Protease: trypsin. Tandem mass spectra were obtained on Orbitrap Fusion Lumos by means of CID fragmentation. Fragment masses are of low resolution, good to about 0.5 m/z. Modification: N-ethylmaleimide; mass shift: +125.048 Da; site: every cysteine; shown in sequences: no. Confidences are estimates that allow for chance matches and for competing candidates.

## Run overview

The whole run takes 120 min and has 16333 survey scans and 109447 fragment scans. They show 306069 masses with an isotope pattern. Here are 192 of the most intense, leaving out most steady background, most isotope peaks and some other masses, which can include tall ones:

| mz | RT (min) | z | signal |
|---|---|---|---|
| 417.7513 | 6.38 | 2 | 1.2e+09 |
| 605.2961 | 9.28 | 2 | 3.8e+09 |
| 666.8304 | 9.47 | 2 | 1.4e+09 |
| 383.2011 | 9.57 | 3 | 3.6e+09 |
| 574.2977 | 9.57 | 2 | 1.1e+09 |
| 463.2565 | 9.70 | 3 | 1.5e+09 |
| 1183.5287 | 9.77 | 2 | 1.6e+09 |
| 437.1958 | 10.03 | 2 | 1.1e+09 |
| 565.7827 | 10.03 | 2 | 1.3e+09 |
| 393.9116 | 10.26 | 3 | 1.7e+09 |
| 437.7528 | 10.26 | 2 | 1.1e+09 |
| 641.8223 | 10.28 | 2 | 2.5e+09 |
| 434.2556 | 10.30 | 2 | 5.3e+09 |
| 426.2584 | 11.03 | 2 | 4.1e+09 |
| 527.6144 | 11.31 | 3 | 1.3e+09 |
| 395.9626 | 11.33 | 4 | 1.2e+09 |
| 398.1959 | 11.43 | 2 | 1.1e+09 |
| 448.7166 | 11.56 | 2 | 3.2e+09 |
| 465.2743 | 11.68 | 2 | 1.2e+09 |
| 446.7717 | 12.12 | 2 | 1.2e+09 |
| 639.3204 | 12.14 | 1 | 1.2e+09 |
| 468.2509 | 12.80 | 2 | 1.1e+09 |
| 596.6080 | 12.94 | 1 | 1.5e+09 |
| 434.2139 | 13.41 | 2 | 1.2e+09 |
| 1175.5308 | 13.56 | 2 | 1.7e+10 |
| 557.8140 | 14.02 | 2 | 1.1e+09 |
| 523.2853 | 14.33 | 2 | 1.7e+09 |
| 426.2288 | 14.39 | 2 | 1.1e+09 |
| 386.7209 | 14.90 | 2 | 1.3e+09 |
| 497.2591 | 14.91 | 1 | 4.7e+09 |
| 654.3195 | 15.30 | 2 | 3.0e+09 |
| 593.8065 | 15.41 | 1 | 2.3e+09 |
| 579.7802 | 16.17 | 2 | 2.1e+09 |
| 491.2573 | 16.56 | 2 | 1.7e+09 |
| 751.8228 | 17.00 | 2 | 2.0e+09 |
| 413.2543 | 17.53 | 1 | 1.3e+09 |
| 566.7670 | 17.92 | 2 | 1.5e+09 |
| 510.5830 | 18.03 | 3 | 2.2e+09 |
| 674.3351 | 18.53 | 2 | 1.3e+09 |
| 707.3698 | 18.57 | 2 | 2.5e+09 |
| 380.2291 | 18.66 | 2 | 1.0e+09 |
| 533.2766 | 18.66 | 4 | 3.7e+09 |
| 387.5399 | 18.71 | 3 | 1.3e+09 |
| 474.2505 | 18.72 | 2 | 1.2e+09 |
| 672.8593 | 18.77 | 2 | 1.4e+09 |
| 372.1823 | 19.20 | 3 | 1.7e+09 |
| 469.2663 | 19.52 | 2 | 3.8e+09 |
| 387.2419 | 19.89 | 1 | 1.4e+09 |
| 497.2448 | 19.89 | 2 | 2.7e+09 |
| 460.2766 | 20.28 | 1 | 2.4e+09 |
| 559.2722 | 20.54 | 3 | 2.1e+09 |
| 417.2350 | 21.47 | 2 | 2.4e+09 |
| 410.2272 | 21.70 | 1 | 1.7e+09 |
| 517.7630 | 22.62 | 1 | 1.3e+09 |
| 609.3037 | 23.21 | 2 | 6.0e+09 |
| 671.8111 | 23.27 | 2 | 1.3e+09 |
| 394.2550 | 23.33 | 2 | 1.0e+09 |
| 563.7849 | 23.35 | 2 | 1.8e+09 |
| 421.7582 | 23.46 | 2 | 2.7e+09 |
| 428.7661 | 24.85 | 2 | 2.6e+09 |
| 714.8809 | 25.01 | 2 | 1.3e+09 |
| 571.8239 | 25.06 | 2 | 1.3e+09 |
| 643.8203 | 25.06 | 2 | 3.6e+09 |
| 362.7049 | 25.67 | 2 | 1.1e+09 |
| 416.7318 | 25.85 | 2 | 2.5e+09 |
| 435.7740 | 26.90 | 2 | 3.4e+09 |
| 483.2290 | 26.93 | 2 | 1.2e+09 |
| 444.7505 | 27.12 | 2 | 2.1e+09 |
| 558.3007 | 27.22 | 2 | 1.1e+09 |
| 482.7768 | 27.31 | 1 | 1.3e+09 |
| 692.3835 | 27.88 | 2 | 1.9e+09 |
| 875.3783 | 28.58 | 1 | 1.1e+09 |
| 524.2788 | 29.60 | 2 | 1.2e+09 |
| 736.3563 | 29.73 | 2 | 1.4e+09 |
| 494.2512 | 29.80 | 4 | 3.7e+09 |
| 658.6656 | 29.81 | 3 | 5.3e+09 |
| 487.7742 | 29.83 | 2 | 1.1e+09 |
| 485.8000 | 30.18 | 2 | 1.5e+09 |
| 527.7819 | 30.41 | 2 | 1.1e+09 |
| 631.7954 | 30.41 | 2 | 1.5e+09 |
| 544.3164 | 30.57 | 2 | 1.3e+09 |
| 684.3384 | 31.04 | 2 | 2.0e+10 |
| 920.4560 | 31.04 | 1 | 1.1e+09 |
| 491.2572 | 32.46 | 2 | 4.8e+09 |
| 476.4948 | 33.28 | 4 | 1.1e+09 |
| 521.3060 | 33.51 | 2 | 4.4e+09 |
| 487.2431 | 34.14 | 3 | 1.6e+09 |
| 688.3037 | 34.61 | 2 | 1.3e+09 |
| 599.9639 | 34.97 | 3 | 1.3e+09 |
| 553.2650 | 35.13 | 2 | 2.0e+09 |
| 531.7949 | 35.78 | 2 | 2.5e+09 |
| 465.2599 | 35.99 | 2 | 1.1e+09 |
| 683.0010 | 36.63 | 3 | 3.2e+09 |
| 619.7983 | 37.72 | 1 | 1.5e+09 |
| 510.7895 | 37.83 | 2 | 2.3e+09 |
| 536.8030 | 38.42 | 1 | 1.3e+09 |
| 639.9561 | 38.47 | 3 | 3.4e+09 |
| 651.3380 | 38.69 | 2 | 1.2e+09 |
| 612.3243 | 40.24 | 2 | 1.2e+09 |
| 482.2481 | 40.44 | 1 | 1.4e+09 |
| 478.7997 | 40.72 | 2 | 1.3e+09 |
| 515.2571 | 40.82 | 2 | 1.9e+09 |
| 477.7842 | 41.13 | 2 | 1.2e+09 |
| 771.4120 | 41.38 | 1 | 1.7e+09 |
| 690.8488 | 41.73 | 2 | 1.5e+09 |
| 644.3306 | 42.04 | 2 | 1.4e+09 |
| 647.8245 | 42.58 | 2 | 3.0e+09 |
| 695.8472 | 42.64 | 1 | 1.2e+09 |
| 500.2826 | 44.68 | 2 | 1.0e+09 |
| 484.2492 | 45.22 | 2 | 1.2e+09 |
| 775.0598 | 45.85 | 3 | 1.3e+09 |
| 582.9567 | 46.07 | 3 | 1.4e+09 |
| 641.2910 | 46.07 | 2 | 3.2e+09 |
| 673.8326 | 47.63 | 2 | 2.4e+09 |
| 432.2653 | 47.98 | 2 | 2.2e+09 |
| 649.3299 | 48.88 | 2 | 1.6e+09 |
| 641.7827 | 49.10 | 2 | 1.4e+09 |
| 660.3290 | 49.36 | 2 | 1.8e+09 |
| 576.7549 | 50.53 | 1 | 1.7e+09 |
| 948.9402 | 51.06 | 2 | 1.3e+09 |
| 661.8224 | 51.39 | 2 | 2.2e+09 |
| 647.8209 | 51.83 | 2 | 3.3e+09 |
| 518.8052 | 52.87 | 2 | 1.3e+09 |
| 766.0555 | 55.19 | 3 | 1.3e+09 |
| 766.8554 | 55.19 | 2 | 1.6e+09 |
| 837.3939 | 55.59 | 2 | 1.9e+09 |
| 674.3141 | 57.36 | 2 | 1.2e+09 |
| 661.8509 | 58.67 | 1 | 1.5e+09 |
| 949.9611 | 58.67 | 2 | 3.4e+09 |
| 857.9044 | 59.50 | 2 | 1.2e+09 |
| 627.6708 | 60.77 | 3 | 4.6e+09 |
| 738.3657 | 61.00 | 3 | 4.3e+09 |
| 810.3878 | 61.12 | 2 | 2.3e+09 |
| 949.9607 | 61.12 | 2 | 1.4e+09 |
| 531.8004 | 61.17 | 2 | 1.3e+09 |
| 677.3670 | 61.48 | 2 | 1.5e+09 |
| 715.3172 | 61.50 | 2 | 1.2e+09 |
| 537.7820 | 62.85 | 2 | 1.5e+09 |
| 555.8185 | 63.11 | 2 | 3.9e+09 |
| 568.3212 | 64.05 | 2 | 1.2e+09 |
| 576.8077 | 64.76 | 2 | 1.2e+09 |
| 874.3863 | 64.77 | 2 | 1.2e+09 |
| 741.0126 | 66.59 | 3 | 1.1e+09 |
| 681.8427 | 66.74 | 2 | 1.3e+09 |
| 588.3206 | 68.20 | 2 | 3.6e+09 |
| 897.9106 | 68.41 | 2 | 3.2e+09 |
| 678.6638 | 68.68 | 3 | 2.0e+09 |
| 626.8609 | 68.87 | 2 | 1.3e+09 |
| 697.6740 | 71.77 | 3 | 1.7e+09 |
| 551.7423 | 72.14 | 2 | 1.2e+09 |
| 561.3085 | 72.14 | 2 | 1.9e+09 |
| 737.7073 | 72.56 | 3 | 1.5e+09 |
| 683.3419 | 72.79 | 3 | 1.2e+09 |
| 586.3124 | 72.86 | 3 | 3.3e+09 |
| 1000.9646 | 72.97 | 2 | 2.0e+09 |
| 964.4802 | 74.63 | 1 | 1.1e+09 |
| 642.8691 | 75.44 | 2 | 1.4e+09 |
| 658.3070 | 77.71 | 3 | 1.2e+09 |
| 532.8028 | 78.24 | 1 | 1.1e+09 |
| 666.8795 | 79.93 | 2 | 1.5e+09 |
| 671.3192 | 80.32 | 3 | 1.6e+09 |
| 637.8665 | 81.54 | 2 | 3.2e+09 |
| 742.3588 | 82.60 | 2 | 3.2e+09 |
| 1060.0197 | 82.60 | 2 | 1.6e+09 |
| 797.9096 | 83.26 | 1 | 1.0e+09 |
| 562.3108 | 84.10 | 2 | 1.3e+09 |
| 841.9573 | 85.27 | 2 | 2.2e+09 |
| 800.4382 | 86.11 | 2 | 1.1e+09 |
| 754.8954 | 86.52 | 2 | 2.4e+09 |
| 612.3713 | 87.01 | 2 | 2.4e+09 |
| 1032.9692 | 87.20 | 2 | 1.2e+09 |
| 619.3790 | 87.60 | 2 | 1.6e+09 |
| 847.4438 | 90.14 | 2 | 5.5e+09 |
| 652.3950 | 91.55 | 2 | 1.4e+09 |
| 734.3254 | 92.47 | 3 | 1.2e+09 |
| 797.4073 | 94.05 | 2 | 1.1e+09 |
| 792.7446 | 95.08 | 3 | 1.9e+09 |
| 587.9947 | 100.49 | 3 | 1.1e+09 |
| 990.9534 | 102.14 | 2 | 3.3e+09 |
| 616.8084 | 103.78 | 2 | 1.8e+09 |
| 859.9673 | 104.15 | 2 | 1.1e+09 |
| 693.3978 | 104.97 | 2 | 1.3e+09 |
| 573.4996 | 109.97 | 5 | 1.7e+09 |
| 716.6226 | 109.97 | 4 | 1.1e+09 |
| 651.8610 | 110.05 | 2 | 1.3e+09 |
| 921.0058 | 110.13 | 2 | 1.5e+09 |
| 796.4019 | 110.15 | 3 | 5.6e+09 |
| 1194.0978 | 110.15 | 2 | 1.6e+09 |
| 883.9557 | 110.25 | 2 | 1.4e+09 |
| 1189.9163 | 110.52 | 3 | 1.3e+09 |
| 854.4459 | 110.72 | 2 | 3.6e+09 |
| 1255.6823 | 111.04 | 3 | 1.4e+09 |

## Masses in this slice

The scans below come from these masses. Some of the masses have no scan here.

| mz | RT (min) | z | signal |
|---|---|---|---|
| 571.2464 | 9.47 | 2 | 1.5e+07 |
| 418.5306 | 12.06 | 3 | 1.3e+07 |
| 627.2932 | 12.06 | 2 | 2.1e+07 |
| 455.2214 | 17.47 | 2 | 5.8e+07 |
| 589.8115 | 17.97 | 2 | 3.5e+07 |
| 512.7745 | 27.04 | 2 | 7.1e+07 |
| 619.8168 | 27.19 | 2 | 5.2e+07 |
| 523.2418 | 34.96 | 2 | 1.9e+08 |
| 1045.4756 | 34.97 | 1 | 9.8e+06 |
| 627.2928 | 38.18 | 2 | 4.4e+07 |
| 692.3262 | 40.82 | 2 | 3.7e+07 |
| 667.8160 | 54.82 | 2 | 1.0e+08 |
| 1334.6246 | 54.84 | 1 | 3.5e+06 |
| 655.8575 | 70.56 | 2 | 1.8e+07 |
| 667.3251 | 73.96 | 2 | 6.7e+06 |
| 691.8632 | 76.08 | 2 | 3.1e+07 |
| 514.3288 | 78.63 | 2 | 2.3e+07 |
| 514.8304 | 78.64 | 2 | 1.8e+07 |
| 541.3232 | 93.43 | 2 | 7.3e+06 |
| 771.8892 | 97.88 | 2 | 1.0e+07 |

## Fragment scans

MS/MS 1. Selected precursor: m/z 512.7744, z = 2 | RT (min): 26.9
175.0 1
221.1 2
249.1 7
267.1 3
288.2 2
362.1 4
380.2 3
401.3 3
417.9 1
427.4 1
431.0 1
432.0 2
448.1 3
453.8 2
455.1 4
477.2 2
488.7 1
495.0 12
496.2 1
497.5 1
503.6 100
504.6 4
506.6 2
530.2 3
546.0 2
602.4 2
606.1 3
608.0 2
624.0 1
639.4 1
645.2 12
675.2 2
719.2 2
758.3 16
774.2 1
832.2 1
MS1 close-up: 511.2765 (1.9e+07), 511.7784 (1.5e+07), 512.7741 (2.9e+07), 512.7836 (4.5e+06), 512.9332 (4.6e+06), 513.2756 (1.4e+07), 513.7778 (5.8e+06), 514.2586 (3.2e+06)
Call: EHLDELLR - 99%
Labelled peaks: 249.1 [b2-H2O+]; 267.1 [b2+]; 362.1 [b3-H2O+]; 380.2 [b3+]; 401.3 [y3+]; 477.2 [b4-H2O+]; 495.0 [b4+]; 503.6 [precursor-H2O++]; 530.2 [y4+]; 606.1 [b5-H2O+]; 645.2 [y5+]; 719.2 [b6-H2O+]; 758.3 [y6+]

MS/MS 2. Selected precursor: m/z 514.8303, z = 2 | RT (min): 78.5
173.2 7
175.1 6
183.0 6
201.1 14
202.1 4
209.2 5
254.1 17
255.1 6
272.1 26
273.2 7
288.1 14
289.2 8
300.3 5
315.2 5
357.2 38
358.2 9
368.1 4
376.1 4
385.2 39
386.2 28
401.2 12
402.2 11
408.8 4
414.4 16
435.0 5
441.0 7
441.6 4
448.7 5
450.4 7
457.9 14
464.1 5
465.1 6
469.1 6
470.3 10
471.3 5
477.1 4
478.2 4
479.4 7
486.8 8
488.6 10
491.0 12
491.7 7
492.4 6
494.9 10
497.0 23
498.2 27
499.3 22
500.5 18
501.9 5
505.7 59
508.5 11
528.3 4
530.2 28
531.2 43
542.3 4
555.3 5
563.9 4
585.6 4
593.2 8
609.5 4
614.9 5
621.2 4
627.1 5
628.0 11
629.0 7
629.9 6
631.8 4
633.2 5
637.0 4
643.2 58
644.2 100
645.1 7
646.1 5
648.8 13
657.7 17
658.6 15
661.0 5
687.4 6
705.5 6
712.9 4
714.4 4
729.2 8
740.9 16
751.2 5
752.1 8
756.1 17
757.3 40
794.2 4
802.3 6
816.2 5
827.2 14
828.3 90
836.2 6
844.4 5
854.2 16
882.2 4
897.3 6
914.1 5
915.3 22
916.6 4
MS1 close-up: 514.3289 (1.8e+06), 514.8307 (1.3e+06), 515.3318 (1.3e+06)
Call: ISAIIEIIR picked at isotope +1 - 99%
Labelled peaks: 175.1 [y1+]; 183.0 [b2-H2O+]; 201.1 [b2+]; 254.1 [b3-H2O+]; 272.1 [b3+]; 288.1 [y2+]; 385.2 [b4+]; 401.2 [y3+]; 414.4 [y7++]; 457.9 [y8++]; 498.2 [b5+]; 505.7 [precursor-H2O++]; 530.2 [y4+]; 643.2 [y5+]; 827.2 [y7+]

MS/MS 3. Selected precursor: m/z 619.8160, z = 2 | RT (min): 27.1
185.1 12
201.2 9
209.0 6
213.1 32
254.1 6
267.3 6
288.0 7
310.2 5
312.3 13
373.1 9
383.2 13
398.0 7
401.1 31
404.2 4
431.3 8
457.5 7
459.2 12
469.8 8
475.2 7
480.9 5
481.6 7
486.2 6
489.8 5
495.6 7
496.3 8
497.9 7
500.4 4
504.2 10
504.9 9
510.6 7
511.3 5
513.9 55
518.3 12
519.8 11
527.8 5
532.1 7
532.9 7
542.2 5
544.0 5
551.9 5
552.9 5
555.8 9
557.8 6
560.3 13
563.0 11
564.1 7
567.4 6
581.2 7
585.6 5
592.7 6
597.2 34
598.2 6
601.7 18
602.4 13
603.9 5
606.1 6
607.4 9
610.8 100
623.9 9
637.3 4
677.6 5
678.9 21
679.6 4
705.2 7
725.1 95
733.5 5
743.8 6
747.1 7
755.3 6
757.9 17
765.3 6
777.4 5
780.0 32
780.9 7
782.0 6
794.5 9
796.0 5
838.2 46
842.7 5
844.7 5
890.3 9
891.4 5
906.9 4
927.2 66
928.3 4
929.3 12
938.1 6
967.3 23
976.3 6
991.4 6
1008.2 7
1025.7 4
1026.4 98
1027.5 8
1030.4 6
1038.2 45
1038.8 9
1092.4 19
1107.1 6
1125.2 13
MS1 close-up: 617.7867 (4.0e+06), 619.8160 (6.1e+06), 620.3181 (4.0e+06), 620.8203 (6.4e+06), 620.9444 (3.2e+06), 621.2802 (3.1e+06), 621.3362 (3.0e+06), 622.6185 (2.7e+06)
Call: ISAEITENAYK - 99%
Labelled peaks: 201.2 [b2+]; 254.1 [b3-H2O+]; 310.2 [y2+]; 373.1 [a4+]; 401.1 [b4+]; 513.9 [b5+]; 519.8 [y9++]; 563.0 [y10++]; 597.2 [b6-H2O+]; 598.2 [b6-H2O+ iso1]; 606.1 [y5-H2O+]; 610.8 [precursor-H2O++]; 623.9 [y5+]; 725.1 [y6+]; 838.2 [y7+]; 929.3 [b9+]; 967.3 [y8+]; 1038.2 [y9+]; 1092.4 [b10+]; 1125.2 [y10+]

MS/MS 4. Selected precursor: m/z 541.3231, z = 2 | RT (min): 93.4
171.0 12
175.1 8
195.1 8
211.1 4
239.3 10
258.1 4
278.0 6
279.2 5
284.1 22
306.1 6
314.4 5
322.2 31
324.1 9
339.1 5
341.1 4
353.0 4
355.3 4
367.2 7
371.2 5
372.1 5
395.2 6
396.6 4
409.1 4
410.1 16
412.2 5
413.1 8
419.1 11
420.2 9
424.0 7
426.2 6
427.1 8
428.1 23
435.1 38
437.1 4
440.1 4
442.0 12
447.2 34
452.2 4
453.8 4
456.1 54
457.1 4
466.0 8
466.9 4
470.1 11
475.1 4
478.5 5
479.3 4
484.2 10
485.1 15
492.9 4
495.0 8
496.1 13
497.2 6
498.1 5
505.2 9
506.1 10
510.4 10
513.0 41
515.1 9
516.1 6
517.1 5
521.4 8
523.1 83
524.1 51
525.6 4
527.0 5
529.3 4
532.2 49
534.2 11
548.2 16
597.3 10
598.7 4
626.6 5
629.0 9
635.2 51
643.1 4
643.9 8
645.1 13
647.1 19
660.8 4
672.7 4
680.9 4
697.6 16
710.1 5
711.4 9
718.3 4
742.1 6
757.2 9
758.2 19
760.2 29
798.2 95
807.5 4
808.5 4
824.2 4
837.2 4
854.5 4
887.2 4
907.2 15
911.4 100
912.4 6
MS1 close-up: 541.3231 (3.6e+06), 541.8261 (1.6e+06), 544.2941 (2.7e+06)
Call: SSLFLVLFR - 90%
Labelled peaks: 175.1 [y1+ or b2+]; 322.2 [y2+]; 324.1 [y5++]; 435.1 [y3+]; 532.2 [precursor-H2O++]; 534.2 [y4+]; 548.2 [b5+]; 647.1 [y5+ or b6+]; 760.2 [b7+]; 907.2 [b8+ or y7+]

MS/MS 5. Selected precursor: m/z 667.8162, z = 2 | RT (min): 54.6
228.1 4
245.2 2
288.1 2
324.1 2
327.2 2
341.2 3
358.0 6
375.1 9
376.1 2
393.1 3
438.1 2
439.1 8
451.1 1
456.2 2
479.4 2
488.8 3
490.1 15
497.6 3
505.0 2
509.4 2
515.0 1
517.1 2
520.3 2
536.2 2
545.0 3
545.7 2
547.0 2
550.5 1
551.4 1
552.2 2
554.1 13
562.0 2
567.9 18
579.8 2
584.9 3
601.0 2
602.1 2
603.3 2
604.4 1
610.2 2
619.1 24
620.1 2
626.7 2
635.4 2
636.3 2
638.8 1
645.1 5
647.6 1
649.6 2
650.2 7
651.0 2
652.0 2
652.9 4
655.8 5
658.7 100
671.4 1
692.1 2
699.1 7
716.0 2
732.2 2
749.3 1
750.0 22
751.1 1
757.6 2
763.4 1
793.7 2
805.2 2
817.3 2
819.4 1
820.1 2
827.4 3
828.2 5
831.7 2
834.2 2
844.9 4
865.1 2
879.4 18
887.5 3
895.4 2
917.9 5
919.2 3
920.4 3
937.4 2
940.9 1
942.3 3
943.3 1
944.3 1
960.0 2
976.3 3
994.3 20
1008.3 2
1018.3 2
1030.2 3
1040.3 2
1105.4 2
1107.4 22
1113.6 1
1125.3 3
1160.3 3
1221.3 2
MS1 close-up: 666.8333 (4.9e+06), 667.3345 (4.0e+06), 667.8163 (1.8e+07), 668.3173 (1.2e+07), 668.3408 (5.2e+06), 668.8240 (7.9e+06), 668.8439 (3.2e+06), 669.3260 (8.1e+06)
Call: QVLDEMEDSIR - 99%
Labelled peaks: 228.1 [b2+]; 288.1 [y2+]; 324.1 [b3-NH3+]; 341.2 [b3+]; 358.0 [y3-NH3+]; 375.1 [y3+]; 376.1 [y3+ iso1]; 439.1 [b4-NH3+]; 490.1 [y4+]; 497.6 [y8++]; 554.1 [y9++]; 567.9 [b5-NH3+]; 619.1 [y5+]; 620.1 [y5+ iso1]; 658.7 [precursor-H2O++]; 699.1 [b6-NH3+]; 716.0 [b6+]; 750.0 [y6+]; 751.1 [y6+ iso1]; 817.3 [a7+]; 827.4 [b7-H2O+]; 828.2 [b7-NH3+]; 879.4 [y7+]; 942.3 [b8-H2O+]; 976.3 [y8-H2O+]; 994.3 [y8+]; 1030.2 [b9-NH3+]; 1107.4 [y9+]; 1160.3 [b10+]

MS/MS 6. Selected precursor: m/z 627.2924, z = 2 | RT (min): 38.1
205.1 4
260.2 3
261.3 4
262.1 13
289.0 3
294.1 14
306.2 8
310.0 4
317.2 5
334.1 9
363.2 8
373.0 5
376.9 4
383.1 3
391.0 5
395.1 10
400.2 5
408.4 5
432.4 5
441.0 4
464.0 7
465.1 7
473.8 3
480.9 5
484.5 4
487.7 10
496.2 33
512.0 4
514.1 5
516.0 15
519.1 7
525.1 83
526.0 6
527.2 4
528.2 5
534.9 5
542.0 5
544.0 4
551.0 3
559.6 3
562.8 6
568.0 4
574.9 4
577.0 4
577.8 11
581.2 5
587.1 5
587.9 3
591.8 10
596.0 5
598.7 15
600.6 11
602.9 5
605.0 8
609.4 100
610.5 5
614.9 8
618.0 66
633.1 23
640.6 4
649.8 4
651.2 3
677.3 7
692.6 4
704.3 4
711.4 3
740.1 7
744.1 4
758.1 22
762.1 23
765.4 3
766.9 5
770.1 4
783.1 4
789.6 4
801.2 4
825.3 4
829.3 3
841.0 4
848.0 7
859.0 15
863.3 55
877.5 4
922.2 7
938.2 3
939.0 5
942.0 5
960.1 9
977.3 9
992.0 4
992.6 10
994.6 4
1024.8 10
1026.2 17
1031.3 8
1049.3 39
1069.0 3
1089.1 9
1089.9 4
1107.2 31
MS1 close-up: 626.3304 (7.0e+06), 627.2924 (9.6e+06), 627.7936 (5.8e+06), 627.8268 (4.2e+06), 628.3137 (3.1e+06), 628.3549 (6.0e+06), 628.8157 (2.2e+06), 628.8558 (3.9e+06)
Call: GFGETEHTTFK - 99%
Labelled peaks: 262.1 [b3+]; 294.1 [y2+]; 373.0 [b4-H2O+]; 391.0 [b4+]; 395.1 [y3+]; 487.7 [y8-H2O++]; 496.2 [y4+]; 525.1 [y9++]; 598.7 [y10++]; 618.0 [precursor-H2O++]; 633.1 [y5+]; 740.1 [b7-H2O+]; 758.1 [b7+]; 762.1 [y6+]; 859.0 [b8+]; 863.3 [y7+]; 960.1 [b9+]; 1031.3 [y9-H2O+]; 1049.3 [y9+]; 1107.2 [b10+]

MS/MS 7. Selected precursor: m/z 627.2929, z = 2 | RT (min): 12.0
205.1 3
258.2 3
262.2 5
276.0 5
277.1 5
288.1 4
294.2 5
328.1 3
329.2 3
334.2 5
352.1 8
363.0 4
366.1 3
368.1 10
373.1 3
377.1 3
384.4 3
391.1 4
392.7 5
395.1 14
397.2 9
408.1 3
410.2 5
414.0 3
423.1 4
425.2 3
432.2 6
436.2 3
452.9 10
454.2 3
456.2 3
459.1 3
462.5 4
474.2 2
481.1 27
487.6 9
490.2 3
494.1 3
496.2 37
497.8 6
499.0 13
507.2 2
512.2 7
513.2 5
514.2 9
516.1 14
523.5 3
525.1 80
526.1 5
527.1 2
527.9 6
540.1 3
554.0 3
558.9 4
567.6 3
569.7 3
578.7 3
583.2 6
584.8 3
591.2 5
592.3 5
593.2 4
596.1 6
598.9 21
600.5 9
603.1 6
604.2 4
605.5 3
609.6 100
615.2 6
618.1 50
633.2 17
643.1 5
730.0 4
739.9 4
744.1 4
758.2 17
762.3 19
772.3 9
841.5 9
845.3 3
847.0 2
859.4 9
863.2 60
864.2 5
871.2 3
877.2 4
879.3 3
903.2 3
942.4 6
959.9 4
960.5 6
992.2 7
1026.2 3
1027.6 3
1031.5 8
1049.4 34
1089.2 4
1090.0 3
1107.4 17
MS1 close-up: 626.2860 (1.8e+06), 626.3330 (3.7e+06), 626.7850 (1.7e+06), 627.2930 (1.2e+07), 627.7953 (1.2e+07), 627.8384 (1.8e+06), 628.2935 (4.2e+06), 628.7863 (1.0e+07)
Same precursor as scan 6, but 26 min earlier. Shared peaks include that scan's y3+, y4+, y5+, y6+, y7+, y9+, y9++ and y10++.
Call: GFGETEHTTFK - 99%
Labelled peaks: 363.0 [a4+]; 377.1 [y3-H2O+]; 391.1 [b4+]; 395.1 [y3+]; 474.2 [b5-H2O+]; 487.6 [y8-H2O++]; 496.2 [y4+]; 516.1 [y9-H2O++]; 525.1 [y9++]; 598.9 [y10++]; 603.1 [b6-H2O+]; 615.2 [y5-H2O+]; 618.1 [precursor-H2O++]; 633.2 [y5+]; 758.2 [b7+]; 762.3 [y6+]; 845.3 [y7-H2O+]; 859.4 [b8+]; 863.2 [y7+]; 864.2 [y7+ iso1]; 1031.5 [y9-H2O+]; 1049.4 [y9+]; 1107.4 [b10+]

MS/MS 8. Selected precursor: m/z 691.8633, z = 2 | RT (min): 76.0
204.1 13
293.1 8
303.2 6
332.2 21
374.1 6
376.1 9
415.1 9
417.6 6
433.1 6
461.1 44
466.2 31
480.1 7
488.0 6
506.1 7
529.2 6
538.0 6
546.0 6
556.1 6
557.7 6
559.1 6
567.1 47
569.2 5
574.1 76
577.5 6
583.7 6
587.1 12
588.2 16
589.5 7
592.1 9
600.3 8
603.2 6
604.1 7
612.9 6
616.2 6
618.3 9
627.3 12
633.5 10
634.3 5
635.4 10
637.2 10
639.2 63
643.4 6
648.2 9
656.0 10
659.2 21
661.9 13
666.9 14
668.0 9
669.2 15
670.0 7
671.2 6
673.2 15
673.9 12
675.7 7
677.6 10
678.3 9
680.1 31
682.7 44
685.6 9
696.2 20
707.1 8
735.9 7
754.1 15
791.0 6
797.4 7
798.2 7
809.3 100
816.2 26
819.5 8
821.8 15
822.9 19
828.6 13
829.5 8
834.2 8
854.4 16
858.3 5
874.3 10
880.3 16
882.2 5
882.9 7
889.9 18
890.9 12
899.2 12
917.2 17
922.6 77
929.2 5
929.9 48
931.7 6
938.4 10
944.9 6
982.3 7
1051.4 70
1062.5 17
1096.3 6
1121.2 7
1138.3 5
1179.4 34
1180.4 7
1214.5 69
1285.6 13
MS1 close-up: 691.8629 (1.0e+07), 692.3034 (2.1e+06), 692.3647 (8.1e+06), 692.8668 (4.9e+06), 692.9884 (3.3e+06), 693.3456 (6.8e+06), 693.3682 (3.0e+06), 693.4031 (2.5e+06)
Call: PAYEILETYVGK - 99%
Labelled peaks: 204.1 [y2+]; 303.2 [y3+]; 332.2 [b3+]; 433.1 [a4+]; 461.1 [b4+]; 466.2 [y4+]; 546.0 [a5+]; 556.1 [b5-H2O+]; 567.1 [y5+]; 574.1 [b5+]; 669.2 [b6-H2O+]; 670.0 [b6-H2O+ iso1]; 678.3 [y6-H2O+]; 682.7 [precursor-H2O++]; 696.2 [y6+]; 798.2 [b7-H2O+]; 809.3 [y7+]; 816.2 [b7+]; 899.2 [b8-H2O+]; 917.2 [b8+]; 922.6 [y8+]; 1051.4 [y9+]; 1062.5 [b9-H2O+]; 1179.4 [b10+]; 1180.4 [b10+ iso1]; 1214.5 [y10+]; 1285.6 [y11+]

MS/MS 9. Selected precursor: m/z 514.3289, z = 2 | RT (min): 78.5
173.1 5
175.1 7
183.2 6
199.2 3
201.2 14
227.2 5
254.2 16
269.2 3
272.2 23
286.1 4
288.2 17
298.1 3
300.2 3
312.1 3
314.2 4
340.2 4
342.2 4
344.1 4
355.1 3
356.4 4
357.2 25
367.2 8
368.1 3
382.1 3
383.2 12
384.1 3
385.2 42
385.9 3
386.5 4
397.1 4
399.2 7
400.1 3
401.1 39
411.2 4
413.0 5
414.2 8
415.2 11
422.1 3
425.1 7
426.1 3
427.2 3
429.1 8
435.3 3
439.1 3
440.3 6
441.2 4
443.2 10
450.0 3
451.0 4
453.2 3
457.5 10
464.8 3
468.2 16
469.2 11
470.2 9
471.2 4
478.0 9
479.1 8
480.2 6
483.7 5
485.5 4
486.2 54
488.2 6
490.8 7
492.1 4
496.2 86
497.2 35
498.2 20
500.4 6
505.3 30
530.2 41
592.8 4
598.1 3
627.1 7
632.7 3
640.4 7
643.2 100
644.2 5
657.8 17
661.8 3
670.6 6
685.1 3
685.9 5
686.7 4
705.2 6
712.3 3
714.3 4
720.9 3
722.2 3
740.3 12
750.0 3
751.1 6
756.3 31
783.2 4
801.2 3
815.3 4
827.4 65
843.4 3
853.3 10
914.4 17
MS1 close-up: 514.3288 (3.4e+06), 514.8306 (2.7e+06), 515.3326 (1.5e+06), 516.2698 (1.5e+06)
Call: ISAIIEIIR - 99%
Labelled peaks: 173.1 [a2+]; 175.1 [y1+]; 272.2 [b3+]; 288.2 [y2+]; 383.2 [y3-H2O+]; 385.2 [b4+]; 401.1 [y3+]; 414.2 [y7++]; 498.2 [b5+]; 505.3 [precursor-H2O++]; 530.2 [y4+]; 627.1 [b6+]; 643.2 [y5+]; 644.2 [y5+ iso1]; 740.3 [b7+]; 756.3 [y6+]; 827.4 [y7+]; 853.3 [b8+]; 914.4 [y8+]

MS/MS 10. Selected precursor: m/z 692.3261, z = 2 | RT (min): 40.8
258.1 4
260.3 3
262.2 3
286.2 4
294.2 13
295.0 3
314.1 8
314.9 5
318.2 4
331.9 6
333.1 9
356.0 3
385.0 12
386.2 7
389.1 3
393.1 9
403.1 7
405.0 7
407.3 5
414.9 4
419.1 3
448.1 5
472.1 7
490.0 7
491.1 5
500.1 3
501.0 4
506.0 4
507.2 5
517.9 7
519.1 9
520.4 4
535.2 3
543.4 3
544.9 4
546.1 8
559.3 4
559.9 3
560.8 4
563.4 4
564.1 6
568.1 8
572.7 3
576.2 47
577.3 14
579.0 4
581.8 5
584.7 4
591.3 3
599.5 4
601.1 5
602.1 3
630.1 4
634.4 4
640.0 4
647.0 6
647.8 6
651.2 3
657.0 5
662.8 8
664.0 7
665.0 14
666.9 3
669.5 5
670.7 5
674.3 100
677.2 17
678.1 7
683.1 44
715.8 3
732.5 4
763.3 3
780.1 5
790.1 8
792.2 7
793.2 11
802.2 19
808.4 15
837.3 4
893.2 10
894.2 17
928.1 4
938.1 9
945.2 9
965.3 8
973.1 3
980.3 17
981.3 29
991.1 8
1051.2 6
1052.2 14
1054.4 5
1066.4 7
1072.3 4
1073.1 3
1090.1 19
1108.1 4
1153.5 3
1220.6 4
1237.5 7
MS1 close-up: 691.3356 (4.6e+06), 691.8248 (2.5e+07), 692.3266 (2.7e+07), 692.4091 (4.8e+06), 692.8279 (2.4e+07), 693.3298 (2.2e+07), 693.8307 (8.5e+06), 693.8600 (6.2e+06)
Call: MGETYLIGADGEK - 99%
Labelled peaks: 258.1 [y2-H2O+]; 333.1 [y3+]; 419.1 [b4+]; 448.1 [y4+]; 519.1 [y5+]; 564.1 [b5-H2O+]; 576.2 [y6+]; 577.3 [y6+ iso1]; 677.2 [b6-H2O+]; 678.1 [b6-H2O+ iso1]; 683.1 [precursor-H2O++]; 802.2 [y8+]; 808.4 [b7+]; 1066.4 [y10+]; 1237.5 [b12+]

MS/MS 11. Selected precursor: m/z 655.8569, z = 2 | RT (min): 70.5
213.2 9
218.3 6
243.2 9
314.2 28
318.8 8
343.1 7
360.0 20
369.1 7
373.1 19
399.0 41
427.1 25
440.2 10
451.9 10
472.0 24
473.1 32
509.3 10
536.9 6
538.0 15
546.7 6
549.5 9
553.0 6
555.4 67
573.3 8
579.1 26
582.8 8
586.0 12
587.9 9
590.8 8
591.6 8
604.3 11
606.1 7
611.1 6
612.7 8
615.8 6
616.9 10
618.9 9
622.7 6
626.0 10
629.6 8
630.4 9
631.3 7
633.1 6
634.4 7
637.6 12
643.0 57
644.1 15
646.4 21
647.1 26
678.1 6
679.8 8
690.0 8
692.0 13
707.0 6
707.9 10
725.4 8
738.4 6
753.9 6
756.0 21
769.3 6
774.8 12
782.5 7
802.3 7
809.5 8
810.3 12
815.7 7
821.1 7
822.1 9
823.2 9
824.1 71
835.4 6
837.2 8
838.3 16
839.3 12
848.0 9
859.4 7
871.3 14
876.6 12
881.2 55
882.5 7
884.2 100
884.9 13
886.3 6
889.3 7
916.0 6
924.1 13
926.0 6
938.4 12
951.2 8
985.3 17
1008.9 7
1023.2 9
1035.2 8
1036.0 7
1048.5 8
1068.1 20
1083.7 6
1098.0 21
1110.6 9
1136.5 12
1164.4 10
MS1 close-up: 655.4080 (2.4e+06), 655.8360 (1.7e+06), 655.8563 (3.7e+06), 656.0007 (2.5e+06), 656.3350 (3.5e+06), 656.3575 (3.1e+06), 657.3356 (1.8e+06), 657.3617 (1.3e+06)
Call: PDLNDLGIIGQR - 99%
Labelled peaks: 213.2 [b2+]; 343.1 [y3-NH3+]; 360.0 [y3+]; 440.2 [b4+]; 473.1 [y4+]; 536.9 [b5-H2O+]; 538.0 [b5-NH3+]; 555.4 [b5+]; 586.0 [y5+]; 643.0 [y6+]; 644.1 [y6+ iso1]; 821.1 [b8-NH3+]; 838.3 [b8+]; 871.3 [y8+]; 951.2 [b9+]; 985.3 [y9+]; 1136.5 [b11+]

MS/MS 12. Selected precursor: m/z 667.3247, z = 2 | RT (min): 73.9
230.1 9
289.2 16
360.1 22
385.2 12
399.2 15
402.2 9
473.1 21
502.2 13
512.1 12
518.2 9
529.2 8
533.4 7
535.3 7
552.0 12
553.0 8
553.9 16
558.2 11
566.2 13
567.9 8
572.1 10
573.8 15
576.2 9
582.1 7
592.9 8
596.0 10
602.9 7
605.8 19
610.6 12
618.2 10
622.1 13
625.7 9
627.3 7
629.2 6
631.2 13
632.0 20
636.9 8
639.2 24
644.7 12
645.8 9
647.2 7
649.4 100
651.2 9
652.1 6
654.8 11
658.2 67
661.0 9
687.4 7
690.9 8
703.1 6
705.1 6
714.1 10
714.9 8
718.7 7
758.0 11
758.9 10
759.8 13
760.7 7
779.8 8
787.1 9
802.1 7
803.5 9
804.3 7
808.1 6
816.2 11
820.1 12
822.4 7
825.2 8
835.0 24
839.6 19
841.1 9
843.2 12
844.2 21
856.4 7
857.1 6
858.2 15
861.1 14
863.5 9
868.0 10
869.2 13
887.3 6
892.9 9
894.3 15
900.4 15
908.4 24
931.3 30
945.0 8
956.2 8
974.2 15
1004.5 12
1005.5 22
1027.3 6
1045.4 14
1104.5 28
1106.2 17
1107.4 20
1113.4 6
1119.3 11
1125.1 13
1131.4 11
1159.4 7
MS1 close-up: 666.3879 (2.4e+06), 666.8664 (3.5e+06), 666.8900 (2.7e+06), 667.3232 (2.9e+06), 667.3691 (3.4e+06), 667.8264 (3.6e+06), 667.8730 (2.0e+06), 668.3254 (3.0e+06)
Call: AMTVCMVIANR - 99%
Labelled peaks: 289.2 [y2+]; 360.1 [y3+]; 385.2 [b4-H2O+]; 473.1 [y4+]; 572.1 [y5+]; 631.2 [b5+]; 658.2 [precursor-H2O++]; 843.2 [b7-H2O+]; 931.3 [y7+]; 974.2 [b8+]; 1027.3 [b9-H2O+]; 1045.4 [b9+]; 1113.4 [y9-H2O+]; 1131.4 [y9+]; 1159.4 [b10+]

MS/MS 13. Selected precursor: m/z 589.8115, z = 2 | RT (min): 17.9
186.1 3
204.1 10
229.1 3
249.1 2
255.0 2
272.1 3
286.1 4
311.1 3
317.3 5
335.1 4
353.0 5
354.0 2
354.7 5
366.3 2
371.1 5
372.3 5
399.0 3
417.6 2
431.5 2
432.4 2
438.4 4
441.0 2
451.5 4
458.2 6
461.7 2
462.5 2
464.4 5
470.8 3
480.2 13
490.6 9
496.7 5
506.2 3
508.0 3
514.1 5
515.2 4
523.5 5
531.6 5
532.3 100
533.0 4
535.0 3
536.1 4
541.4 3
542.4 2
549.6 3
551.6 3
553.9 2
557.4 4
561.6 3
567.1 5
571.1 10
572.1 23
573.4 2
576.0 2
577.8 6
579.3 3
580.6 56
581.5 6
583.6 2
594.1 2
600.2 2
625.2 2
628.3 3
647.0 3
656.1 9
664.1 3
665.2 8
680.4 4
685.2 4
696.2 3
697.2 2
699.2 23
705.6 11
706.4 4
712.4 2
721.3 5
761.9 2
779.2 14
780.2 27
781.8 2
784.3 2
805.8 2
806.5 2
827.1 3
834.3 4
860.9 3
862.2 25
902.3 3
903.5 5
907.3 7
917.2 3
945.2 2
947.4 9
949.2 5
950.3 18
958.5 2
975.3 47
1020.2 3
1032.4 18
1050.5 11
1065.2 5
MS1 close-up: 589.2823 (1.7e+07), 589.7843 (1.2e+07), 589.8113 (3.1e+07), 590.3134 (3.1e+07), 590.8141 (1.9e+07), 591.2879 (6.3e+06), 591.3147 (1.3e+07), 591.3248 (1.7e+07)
Call: DRGELQYLGK - 99%
Labelled peaks: 204.1 [y2+]; 255.0 [b2-NH3+]; 311.1 [b3-H2O+]; 441.0 [b4-NH3+]; 458.2 [b4+]; 480.2 [y4+]; 532.3 [y9++]; 571.1 [b5+]; 580.6 [precursor-H2O++]; 699.2 [b6+]; 721.3 [y6+]; 862.2 [b7+]; 947.4 [a8+]; 975.3 [b8+]; 1032.4 [b9+]

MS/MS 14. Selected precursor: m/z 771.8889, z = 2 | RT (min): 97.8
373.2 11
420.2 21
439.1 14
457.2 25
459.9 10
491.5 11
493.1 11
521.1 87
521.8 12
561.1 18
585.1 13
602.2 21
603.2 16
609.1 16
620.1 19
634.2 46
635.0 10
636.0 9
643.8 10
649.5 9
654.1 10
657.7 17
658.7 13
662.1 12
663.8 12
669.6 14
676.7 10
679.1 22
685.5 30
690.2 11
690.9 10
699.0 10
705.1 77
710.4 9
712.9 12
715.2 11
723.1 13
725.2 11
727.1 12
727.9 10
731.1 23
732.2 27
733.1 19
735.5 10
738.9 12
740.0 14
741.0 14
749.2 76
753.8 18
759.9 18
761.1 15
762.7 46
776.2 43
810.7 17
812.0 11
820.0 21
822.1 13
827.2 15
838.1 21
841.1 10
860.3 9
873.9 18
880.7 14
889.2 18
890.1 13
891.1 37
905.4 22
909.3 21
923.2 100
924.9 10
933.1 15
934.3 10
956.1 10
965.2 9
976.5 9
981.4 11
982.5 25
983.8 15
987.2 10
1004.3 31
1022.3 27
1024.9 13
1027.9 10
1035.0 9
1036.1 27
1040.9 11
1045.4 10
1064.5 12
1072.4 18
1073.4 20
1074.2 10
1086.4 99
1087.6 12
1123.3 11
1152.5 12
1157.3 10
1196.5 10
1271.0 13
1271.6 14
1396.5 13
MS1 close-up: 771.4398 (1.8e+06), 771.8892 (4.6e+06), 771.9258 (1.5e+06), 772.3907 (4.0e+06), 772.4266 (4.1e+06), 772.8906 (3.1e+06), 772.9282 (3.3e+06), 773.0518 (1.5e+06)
Call: ATVGQYFAALTNMR - 99%
Labelled peaks: 420.2 [y3+]; 439.1 [b5-H2O+]; 457.2 [b5+]; 521.1 [y4+]; 602.2 [b6-H2O+]; 620.1 [b6+]; 634.2 [y5+]; 635.0 [y5+ iso1]; 705.1 [y6+]; 749.2 [b7-H2O+]; 762.7 [precursor-H2O++]; 776.2 [y7+]; 909.3 [b9+]; 923.2 [y8+]; 1004.3 [b10-H2O+]; 1022.3 [b10+]; 1086.4 [y9+]; 1271.6 [y11+]

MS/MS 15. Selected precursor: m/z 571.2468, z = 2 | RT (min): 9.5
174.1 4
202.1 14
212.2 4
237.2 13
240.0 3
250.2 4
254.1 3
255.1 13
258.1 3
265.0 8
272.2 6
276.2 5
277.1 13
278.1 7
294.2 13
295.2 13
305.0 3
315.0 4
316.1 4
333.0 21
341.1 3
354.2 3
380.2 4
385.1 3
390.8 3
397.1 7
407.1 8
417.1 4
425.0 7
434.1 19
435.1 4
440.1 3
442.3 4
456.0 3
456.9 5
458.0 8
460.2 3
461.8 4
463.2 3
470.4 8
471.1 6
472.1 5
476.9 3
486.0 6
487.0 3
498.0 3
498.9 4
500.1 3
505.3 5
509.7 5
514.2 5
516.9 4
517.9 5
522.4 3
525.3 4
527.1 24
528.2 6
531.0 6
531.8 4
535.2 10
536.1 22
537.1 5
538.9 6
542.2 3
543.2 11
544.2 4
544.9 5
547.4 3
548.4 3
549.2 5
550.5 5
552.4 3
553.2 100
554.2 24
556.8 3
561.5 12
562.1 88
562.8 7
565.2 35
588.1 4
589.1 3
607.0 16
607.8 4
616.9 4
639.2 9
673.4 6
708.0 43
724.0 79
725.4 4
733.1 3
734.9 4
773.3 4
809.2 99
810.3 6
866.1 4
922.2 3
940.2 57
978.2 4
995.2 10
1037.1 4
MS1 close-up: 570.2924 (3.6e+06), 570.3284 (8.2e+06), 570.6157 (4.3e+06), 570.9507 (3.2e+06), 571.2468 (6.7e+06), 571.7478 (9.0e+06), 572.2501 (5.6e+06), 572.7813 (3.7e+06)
Call: NSMTTAEMEK - 99%
Labelled peaks: 202.1 [b2+]; 305.0 [a3+]; 315.0 [b3-H2O+]; 333.0 [b3+]; 407.1 [y3+]; 417.1 [b4-NH3+]; 434.1 [b4+]; 435.1 [b4+ iso1]; 535.2 [b5+]; 536.1 [y4+]; 537.1 [y4+ iso1]; 562.1 [precursor-H2O++]; 588.1 [b6-H2O+]; 607.0 [y5+]; 607.8 [y5+ iso1]; 708.0 [y6+]; 809.2 [y7+]; 810.3 [y7+ iso1]; 866.1 [b8+]; 940.2 [y8+]; 978.2 [b9-NH3+]; 995.2 [b9+]

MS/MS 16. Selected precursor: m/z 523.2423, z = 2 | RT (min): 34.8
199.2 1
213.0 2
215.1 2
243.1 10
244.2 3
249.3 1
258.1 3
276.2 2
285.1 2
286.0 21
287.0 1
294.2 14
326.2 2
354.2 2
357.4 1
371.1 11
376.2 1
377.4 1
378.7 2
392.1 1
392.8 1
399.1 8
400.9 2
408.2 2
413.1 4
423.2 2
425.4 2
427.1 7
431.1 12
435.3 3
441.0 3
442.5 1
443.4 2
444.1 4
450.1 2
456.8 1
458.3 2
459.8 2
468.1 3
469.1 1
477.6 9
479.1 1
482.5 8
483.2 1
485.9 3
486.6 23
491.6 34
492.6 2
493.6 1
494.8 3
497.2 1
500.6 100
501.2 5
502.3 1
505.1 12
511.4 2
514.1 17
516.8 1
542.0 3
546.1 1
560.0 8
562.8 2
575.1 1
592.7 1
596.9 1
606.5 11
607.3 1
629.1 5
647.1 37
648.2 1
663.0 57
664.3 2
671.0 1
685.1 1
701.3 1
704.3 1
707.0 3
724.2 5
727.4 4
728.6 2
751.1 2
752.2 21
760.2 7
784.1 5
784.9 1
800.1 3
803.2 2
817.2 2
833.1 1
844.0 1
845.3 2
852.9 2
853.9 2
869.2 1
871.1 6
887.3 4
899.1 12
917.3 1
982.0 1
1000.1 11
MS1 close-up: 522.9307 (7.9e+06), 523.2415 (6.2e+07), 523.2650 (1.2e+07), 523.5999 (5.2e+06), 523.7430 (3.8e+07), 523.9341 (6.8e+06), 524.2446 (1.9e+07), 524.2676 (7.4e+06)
Call: CGLSEHFK - 99%
Labelled peaks: 258.1 [a2+]; 286.0 [b2+]; 294.2 [y2+]; 371.1 [a3+]; 399.1 [b3+]; 413.1 [y3-H2O+]; 431.1 [y3+]; 468.1 [b4-H2O+]; 469.1 [b4-H2O+ iso1]; 485.9 [b4+]; 514.1 [precursor-H2O++]; 560.0 [y4+]; 629.1 [y5-H2O+]; 647.1 [y5+]; 648.2 [y5+ iso1]; 724.2 [a6+]; 752.2 [b6+]; 760.2 [y6+]; 899.1 [b7+]

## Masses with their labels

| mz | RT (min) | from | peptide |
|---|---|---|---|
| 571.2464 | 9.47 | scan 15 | NSMTTAEMEK |
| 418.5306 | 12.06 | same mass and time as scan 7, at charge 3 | GFGETEHTTFK |
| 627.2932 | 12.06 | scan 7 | GFGETEHTTFK |
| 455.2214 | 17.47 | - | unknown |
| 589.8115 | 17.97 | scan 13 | DRGELQYLGK |
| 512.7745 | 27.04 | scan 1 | EHLDELLR |
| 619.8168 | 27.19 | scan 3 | ISAEITENAYK |
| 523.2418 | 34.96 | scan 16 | CGLSEHFK |
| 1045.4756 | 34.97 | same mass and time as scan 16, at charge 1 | CGLSEHFK |
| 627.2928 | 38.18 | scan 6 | GFGETEHTTFK |
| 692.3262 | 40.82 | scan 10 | MGETYLIGADGEK |
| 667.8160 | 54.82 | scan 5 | QVLDEMEDSIR |
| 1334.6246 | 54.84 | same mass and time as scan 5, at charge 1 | QVLDEMEDSIR |
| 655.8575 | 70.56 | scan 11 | PDLNDLGIIGQR |
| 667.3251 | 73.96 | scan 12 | AMTVCMVIANR |
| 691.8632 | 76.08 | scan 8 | PAYEILETYVGK |
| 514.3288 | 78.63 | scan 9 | ISAIIEIIR |
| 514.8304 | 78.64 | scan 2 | ISAIIEIIR picked at isotope +1 |
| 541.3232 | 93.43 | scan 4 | SSLFLVLFR |
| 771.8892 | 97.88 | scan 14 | ATVGQYFAALTNMR |